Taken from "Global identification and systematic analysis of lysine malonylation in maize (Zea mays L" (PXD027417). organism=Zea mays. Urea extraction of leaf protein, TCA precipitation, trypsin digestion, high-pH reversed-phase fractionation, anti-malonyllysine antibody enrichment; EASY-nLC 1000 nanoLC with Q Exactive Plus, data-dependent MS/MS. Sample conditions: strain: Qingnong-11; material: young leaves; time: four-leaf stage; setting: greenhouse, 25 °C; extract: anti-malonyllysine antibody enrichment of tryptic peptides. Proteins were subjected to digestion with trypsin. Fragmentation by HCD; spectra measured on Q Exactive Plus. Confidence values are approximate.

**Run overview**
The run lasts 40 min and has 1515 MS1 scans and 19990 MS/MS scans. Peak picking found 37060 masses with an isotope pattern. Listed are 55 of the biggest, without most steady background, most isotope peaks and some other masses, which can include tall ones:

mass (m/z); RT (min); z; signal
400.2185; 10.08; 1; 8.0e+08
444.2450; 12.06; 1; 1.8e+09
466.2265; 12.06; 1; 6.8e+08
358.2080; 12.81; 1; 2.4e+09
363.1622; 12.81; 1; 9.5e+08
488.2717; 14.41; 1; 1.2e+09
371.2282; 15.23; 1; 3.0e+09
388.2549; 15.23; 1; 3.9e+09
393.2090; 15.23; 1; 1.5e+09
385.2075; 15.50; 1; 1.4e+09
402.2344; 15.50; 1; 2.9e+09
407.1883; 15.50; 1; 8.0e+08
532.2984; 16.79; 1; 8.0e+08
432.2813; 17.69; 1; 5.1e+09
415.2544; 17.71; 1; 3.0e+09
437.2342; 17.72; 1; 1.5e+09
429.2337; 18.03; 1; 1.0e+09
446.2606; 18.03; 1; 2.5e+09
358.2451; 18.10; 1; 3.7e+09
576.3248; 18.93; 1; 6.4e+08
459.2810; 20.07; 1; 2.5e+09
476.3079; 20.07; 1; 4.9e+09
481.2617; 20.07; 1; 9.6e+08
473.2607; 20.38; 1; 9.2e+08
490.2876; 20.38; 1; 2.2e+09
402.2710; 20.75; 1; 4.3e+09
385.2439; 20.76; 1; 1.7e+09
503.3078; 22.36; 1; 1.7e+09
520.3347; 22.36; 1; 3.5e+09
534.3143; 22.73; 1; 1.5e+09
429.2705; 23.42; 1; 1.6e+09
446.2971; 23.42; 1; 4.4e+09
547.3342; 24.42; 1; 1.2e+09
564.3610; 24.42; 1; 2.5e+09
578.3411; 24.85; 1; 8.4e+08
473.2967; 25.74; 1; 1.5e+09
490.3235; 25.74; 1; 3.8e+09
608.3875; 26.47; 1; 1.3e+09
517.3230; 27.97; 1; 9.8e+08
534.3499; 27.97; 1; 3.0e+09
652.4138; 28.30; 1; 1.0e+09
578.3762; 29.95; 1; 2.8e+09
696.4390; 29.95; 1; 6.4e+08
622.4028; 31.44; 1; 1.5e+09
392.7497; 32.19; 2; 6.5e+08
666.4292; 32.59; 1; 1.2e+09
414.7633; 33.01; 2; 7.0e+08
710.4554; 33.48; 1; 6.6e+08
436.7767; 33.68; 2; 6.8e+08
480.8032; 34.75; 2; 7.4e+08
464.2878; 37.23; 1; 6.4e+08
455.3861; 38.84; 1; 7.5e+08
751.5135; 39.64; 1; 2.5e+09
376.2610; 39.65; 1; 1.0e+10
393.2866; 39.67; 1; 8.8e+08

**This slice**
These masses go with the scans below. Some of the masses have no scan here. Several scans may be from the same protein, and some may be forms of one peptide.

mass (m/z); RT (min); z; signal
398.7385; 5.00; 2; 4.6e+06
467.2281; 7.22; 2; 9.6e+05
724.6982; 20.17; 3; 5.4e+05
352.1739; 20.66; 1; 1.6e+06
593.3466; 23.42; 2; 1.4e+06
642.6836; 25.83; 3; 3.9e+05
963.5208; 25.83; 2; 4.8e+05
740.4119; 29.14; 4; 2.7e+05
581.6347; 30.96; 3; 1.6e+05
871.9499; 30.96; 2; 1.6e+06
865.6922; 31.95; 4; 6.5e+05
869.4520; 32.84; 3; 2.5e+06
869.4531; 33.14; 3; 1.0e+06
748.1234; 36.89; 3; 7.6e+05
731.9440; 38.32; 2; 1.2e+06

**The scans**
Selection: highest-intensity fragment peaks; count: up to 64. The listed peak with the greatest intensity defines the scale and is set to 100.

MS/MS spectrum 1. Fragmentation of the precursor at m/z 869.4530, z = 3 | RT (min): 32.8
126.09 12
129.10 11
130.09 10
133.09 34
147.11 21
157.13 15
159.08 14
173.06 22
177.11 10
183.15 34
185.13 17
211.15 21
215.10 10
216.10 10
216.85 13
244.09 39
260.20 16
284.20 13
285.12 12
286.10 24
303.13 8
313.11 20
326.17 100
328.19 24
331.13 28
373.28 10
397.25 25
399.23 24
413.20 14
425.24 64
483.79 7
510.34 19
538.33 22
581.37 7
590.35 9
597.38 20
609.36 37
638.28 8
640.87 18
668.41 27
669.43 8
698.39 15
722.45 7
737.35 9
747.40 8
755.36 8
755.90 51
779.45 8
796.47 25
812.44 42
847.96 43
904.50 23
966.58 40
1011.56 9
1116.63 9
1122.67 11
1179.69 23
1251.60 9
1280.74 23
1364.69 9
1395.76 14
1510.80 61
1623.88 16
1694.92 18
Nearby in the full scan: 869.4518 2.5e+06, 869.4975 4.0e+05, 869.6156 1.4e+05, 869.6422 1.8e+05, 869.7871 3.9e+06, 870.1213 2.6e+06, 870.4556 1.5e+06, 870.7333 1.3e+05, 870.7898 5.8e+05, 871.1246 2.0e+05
Candidates:
- GDASPLDVIAIN[Deamidated]DTGGVK[Malonyl]QASHLLK: speculative
- GDASPLDVIAINDTGGVK[Malonyl]QASHLLK picked at isotope +1: speculative
A deamidated peptide is hard to tell from a heavier isotope of the unmodified one.
Identified fragments (best match): {"y(1)-18": 129.10, "y(1)-17": 130.09, "y(1)": 147.11, "b(2)": 173.06, "a(3)": 216.10, "b(3)": 244.09, "y(2)": 260.20, "internal VIA": 284.20, "a(4)": 303.13, "b(4)-18": 313.11, "internal PLD": 326.17, "internal LDV": 328.19, "b(4)": 331.13, "y(3)": 373.28, "internal DVIA": 399.23, "internal SPLD": 413.20, "internal PLDV": 425.24, "y(4)": 510.34, "internal PLDVI": 538.33, "y(5)": 597.38, "internal PLDVIA": 609.36, "b(7)-18": 638.28, "y(6)": 668.41, "y(6)+i": 669.43, "b(8)-18": 737.35, "b(8)": 755.36, "y(7)-17": 779.45, "y(7)": 796.47}

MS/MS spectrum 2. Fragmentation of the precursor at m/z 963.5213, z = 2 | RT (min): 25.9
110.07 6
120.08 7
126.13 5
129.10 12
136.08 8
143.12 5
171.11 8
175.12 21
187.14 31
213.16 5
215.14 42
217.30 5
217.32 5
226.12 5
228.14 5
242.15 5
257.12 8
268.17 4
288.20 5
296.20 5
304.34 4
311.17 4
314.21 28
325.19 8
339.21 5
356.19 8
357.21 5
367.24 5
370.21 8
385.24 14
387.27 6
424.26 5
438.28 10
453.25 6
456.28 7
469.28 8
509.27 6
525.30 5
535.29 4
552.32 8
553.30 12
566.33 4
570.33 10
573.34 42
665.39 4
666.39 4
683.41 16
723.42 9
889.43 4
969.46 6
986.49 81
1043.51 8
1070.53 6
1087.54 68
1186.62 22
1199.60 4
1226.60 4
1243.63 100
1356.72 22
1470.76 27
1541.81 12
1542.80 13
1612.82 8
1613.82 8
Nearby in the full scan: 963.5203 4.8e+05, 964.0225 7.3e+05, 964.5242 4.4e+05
Candidates:
- TIVAANLGVTPSNDGEVIR: firm
Identified fragments: {"internal VA-28": 143.12, "internal VA": 171.11, "y(1)": 175.12, "a(2)": 187.14, "internal IV": 213.16, "b(2)": 215.14, "internal NL": 228.14, "internal VAA": 242.15, "internal AAN": 257.12, "y(2)": 288.20, "b(3)-18": 296.20, "b(3)": 314.21, "internal VAAN": 356.19, "b(4)-18": 367.24, "internal AANL": 370.21, "b(4)": 385.24, "y(3)": 387.27, "b(5)-18": 438.28, "b(5)": 456.28, "b(6)-18": 552.32, "b(6)-17": 553.30, "b(6)": 570.33, "y(5)": 573.34, "b(7)-18": 665.39, "b(7)-17": 666.39, "b(7)": 683.41, "b(8)-17": 723.42, "y(8)": 889.43, "y(9)-17": 969.46, "y(9)": 986.49, "y(10)-17": 1070.53, "y(10)": 1087.54, "y(11)": 1186.62, "y(12)-17": 1226.60, "y(12)": 1243.63, "y(13)": 1356.72, "y(14)": 1470.76, "y(15)": 1541.81, "y(15)+i": 1542.80, "y(16)": 1612.82, "y(16)+i": 1613.82}

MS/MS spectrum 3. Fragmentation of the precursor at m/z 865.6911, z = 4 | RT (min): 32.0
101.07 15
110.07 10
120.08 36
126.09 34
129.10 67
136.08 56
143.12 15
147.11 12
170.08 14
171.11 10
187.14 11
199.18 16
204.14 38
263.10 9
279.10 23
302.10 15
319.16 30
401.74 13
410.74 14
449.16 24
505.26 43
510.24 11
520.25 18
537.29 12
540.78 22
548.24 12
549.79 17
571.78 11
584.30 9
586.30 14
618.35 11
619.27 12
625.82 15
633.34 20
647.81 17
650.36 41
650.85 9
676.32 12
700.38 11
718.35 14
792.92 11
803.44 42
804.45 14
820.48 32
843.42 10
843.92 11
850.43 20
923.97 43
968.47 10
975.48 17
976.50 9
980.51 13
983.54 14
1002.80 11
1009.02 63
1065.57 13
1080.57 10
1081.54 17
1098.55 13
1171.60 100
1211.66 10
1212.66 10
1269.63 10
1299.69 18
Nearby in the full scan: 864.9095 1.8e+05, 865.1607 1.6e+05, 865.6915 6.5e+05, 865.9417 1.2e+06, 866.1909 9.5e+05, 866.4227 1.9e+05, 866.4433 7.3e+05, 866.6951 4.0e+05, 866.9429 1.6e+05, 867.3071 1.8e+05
Candidates:
- QASHLLK[Malonyl]YDSTLGIFDADVKPVGDNAISVDGK: firm
Identified fragments: {"a(1)": 101.07, "imm H": 110.07, "imm F": 120.08, "y(1)-18": 129.10, "imm Y": 136.08, "internal LG-28": 143.12, "y(1)": 147.11, "internal LG": 171.11, "y(2)": 204.14, "internal FD": 263.10, "internal YD": 279.10, "internal DAD": 302.10, "y(3)": 319.16, "y(5)": 505.26, "b(5)-17": 520.25, "b(9)^2": 571.78, "y(12)^2": 586.30, "y(6)": 618.35, "b(6)-17": 633.34, "b(6)": 650.36, "y(16)^2": 792.92, "y(17)^2": 850.43, "y(18)^2": 923.97, "y(10)": 975.48, "y(10)+i": 976.50, "y(19)^2": 980.51, "y(20)^2": 1009.02, "y(12)": 1171.60, "y(13)": 1299.69}

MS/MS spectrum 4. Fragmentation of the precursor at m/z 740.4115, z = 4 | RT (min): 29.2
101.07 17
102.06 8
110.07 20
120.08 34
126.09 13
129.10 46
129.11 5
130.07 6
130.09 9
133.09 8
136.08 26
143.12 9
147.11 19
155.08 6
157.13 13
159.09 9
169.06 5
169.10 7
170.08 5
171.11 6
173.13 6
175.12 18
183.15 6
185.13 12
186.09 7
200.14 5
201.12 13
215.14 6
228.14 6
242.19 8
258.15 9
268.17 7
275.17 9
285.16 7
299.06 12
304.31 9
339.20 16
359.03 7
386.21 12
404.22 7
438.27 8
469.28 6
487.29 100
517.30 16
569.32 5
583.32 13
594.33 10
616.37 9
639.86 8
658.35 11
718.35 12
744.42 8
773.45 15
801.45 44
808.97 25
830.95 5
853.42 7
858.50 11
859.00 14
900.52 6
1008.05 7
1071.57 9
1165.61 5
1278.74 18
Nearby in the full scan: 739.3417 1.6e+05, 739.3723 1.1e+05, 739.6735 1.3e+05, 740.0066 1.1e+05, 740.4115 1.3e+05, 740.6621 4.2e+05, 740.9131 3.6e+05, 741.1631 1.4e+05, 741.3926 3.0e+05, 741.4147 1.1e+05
Candidates:
- AIIKPQYVDHIPK[Malonyl]AVQGNVGQVLEQK: firm
Identified fragments: {"imm Q": 101.07, "imm E": 102.06, "imm H": 110.07, "y(1)-18": 129.10, "y(1)-17": 130.09, "imm Y": 136.08, "y(1)": 147.11, "a(2)": 157.13, "b(2)": 185.13, "y(2)-17": 258.15, "y(2)": 275.17, "internal VQG": 285.16, "y(3)-18": 386.21, "y(3)": 404.22, "y(4)": 517.30, "b(10)^2": 583.32, "y(5)": 616.37, "b(11)^2": 639.86, "y(6)": 744.42, "y(7)": 801.45, "b(14)^2": 830.95, "y(8)": 900.52, "y(10)": 1071.57, "b(11)": 1278.74}

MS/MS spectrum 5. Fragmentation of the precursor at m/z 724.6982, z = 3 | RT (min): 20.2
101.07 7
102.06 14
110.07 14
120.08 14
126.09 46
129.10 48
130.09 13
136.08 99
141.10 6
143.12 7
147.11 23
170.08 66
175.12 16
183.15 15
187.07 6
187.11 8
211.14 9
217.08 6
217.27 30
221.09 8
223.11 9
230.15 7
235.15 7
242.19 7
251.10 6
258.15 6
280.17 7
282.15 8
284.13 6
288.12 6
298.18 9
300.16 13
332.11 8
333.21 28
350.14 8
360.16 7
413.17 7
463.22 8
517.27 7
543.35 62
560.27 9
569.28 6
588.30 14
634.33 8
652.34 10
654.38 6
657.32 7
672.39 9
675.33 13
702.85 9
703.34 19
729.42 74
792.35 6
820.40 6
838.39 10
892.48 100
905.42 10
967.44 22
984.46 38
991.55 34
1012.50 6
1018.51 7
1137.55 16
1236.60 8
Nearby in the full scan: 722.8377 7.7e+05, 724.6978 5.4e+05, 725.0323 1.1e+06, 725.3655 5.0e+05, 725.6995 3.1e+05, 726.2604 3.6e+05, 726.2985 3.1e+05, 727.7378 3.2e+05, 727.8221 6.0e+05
Candidates:
- TKSEAASYEK[Malonyl]VYGEPISVK: firm
Identified fragments: {"imm E": 102.06, "y(1)-18": 129.10, "y(1)-17": 130.09, "imm Y": 136.08, "y(1)": 147.11, "internal PI-28": 183.15, "internal GE": 187.07, "internal SV": 187.11, "internal PI": 211.14, "internal SE": 217.08, "internal YG": 221.09, "internal SY-28": 223.11, "b(2)": 230.15, "internal SY": 251.10, "internal PIS-18": 280.17, "internal GEP": 284.13, "internal SEA": 288.12, "internal PIS": 298.18, "b(3)-17": 300.16, "y(3)": 333.21, "internal YGE": 350.14, "b(5)": 517.27, "y(5)": 543.35, "b(6)": 588.30, "y(6)-18": 654.38, "b(7)-18": 657.32, "y(6)": 672.39, "b(7)": 675.33, "y(7)": 729.42, "b(8)-18": 820.40, "b(8)": 838.39, "y(8)": 892.48, "b(9)": 967.44, "y(9)": 991.55}

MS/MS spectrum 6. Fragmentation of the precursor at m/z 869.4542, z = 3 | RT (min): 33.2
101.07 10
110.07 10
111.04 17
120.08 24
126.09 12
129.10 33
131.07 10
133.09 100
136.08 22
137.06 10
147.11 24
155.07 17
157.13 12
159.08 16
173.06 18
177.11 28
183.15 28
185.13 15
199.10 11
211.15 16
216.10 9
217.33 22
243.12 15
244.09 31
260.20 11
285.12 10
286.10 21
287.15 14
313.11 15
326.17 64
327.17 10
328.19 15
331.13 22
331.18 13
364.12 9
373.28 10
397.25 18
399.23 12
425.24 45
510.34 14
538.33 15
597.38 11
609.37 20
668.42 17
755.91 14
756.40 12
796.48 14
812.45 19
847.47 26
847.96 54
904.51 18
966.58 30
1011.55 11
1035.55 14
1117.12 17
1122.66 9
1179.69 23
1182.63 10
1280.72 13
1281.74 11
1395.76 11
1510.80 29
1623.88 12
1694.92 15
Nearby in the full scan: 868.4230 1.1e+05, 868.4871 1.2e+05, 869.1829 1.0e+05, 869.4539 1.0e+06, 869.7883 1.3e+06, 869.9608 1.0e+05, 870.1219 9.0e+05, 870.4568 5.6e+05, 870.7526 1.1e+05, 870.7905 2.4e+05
Candidates:
- GDASPLDVIAINDTGGVK[Malonyl]QASHLLK picked at isotope +1: speculative
- GDASPLDVIAIN[Deamidated]DTGGVK[Malonyl]QASHLLK: speculative
- GDASPLDVIAINDTGGVK[Malonyl]Q[Deamidated]ASHLLK: speculative
A deamidated peptide is hard to tell from a heavier isotope of the unmodified one.
Identified fragments (best match): {"imm Q": 101.07, "imm H": 110.07, "y(1)-18": 129.10, "y(1)": 147.11, "b(2)": 173.06, "a(3)": 216.10, "b(3)": 244.09, "y(2)": 260.20, "b(4)-18": 313.11, "b(4)": 331.13, "y(3)": 373.28, "y(4)": 510.34, "y(7)": 796.48}

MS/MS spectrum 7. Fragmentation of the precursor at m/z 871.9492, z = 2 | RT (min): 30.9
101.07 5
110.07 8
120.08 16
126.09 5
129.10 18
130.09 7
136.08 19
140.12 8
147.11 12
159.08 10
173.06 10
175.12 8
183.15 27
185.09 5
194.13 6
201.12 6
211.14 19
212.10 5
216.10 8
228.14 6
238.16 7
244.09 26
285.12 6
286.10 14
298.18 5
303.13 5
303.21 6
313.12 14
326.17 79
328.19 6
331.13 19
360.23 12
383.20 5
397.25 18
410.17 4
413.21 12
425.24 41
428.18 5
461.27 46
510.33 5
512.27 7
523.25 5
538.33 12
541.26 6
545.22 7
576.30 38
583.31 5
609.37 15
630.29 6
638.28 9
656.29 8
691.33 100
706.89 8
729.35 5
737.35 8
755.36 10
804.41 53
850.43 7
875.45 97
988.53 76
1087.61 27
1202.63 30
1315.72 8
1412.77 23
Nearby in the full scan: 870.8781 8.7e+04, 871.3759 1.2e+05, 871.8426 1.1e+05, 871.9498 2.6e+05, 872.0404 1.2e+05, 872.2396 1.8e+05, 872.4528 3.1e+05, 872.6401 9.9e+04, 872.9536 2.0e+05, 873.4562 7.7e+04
Candidates:
- GDASPLDVIAIN[Deamidated]DTGGVK: firm
Identified fragments: {"y(1)-18": 129.10, "y(1)-17": 130.09, "y(1)": 147.11, "internal AS": 159.08, "b(2)": 173.06, "internal PL-28": 183.15, "internal SP": 185.09, "internal PL": 211.14, "a(3)": 216.10, "b(3)": 244.09, "internal SPL": 298.18, "a(4)": 303.13, "y(3)": 303.21, "b(4)-18": 313.12, "internal PLD": 326.17, "internal LDV": 328.19, "b(4)": 331.13, "y(4)": 360.23, "b(5)-18": 410.17, "internal SPLD": 413.21, "internal PLDV": 425.24, "b(5)": 428.18, "y(5)": 461.27, "b(6)-18": 523.25, "internal PLDVI": 538.33, "b(6)": 541.26, "y(6)": 576.30, "internal PLDVIA": 609.37, "b(7)-18": 638.28, "b(7)": 656.29, "y(7)": 691.33, "y(14)^2": 706.89, "b(8)-18": 737.35, "b(8)": 755.36, "y(8)": 804.41, "b(9)-18": 850.43, "y(9)": 875.45, "y(10)": 988.53, "y(11)": 1087.61, "y(12)": 1202.63, "y(13)": 1315.72, "y(14)": 1412.77}

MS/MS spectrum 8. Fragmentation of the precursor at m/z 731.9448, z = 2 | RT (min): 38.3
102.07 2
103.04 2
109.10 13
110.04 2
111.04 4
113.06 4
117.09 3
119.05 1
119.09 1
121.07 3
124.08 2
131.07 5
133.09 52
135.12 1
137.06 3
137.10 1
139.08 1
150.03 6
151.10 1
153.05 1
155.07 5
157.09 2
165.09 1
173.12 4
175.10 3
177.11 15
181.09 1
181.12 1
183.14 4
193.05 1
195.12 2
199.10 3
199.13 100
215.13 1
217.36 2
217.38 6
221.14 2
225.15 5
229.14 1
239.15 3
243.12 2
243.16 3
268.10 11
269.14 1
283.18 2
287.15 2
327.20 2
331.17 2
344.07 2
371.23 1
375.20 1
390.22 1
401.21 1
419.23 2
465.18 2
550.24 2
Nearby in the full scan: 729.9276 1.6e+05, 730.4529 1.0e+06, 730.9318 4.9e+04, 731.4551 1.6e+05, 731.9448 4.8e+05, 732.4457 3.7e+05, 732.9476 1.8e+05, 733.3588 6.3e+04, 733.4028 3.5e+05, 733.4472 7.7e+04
Candidates: none found

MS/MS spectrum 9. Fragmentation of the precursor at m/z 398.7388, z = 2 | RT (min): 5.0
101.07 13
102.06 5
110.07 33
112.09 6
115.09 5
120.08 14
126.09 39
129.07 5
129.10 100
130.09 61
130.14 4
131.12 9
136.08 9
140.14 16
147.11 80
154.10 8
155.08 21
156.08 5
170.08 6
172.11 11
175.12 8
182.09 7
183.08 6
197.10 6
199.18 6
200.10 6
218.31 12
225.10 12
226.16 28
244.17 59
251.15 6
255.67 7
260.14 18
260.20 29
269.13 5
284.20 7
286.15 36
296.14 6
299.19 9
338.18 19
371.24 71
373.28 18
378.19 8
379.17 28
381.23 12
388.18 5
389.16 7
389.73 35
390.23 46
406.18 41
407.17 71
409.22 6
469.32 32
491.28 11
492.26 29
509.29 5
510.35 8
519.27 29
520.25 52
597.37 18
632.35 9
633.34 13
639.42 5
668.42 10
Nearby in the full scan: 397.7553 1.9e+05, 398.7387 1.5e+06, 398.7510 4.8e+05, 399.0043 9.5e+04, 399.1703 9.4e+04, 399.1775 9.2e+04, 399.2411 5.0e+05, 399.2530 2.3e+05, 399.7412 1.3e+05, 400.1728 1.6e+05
Candidates:
- QASHLLK: firm
Identified fragments: {"a(1)": 101.07, "imm H": 110.07, "y(1)-18": 129.10, "y(1)-17": 130.09, "y(1)": 147.11, "a(2)": 172.11, "b(2)-18": 182.09, "b(2)-17": 183.08, "internal SH-28": 197.10, "b(2)": 200.10, "internal SH": 225.10, "internal HL": 251.15, "y(4)^2": 255.67, "b(5)-18^2": 260.14, "y(2)": 260.20, "b(3)-18": 269.13, "internal ASH": 296.14, "y(5)^2": 299.19, "internal SHL": 338.18, "y(3)": 373.28, "p-18^2": 389.73, "p-17^2": 390.23, "b(4)-18": 406.18, "b(4)-17": 407.17, "internal ASHL": 409.22, "y(4)": 510.35, "b(5)-18": 519.27, "b(5)-17": 520.25, "y(5)": 597.37, "b(6)-18": 632.35, "b(6)-17": 633.34, "y(6)": 668.42}

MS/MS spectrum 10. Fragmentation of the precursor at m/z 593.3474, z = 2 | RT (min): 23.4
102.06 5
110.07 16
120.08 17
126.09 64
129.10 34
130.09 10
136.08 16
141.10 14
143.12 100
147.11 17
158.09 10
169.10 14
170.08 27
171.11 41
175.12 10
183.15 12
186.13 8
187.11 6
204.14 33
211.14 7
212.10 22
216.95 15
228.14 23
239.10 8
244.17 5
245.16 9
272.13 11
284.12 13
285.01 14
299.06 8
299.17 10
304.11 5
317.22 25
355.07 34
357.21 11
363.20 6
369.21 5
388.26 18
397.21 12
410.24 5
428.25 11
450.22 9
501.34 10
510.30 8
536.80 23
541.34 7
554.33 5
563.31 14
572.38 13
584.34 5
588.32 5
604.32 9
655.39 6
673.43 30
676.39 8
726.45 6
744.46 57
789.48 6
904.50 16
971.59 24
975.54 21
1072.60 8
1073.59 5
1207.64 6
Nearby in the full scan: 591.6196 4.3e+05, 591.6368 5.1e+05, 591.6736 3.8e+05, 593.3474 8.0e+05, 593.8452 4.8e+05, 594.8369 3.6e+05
Candidates:
- IPADLIISSEK: good
Identified fragments: {"imm E": 102.06, "y(1)-18": 129.10, "y(1)-17": 130.09, "y(1)": 147.11, "a(2)": 183.15, "b(2)": 211.14, "a(4)": 369.21, "b(4)": 397.21, "y(4)": 450.22, "b(5)": 510.30, "y(10)^2": 536.80, "y(5)": 563.31, "p-18^2": 584.34, "y(6)": 676.39, "y(7)": 789.48, "y(8)": 904.50, "y(9)": 975.54, "y(10)": 1072.60}

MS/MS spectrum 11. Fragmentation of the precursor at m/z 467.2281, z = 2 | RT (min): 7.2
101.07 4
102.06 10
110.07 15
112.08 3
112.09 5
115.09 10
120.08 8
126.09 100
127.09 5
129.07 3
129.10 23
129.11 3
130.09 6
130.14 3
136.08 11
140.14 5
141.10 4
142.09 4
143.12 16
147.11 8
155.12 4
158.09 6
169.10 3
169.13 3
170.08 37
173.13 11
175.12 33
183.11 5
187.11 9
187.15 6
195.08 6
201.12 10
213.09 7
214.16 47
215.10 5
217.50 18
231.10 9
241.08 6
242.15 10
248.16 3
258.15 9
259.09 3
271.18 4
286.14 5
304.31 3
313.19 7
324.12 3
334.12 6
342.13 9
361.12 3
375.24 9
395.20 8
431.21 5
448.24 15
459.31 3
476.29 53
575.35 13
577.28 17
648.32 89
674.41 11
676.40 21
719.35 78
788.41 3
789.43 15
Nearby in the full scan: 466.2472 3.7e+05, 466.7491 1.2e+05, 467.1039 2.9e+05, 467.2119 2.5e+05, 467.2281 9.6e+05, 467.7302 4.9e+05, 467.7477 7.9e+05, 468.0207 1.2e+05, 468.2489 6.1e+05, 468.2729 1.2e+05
Candidates:
- K[Malonyl]AAEC[Carbamidomethyl]LR: firm
Identified fragments: {"imm E": 102.06, "imm R-17": 112.09, "imm R": 129.11, "y(1)-17": 158.09, "y(1)": 175.12, "a(1)": 187.11, "a(2)": 258.15, "y(2)-17": 271.18, "b(2)": 286.14, "internal AEC[Carbamidomethyl]": 361.12, "y(3)-17": 431.21, "y(3)": 448.24, "y(4)": 577.28, "y(5)": 648.32, "y(6)": 719.35}

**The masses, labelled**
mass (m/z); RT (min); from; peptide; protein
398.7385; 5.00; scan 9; QASHLLK; GAPA
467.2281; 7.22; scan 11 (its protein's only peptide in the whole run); K[Malonyl]AAEC[Carbamidomethyl]LR; Protein LOW PSII ACCUMULATION 1 chloroplastic (A0A1D6MT12) (rests on one peptide)
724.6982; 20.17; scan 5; TKSEAASYEK[Malonyl]VYGEPISVK; Proteasome subunit alpha type (A0A1D6N969)
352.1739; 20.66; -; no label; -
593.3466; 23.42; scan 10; IPADLIISSEK; Protein TIC110, chloroplastic (A0A317YC09)
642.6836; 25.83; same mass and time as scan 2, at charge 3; TIVAANLGVTPSNDGEVIR; Ribosome-recycling factor, chloroplastic (A0A3L6F696)
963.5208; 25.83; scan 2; TIVAANLGVTPSNDGEVIR; Ribosome-recycling factor, chloroplastic (A0A3L6F696)
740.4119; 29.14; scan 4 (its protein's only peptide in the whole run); AIIKPQYVDHIPK[Malonyl]AVQGNVGQVLEQK; ABC transporter E family member 2 (A0A1D6K1X2) (rests on one peptide)
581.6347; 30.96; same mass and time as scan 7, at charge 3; GDASPLDVIAIN[Deamidated]DTGGVK; GAPA
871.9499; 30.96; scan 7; GDASPLDVIAIN[Deamidated]DTGGVK; GAPA
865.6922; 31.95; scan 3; QASHLLK[Malonyl]YDSTLGIFDADVKPVGDNAISVDGK; GAPA
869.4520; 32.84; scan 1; GDASPLDVIAIN[Deamidated]DTGGVK[Malonyl]QASHLLK (only a guess); GAPA, if the peptide is right
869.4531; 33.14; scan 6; GDASPLDVIAINDTGGVK[Malonyl]QASHLLK picked at isotope +1 (only a guess); GAPA, if the peptide is right
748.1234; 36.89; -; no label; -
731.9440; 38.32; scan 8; no label; -

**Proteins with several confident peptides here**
- Scans 3, 7 and 9: 3 peptides of Glyceraldehyde-3-phosphate dehydrogenase A, chloroplastic (GAPA, P09315). These scans cover residues 90-139 of its 403 residues. Scans 1 and 6 may belong here too.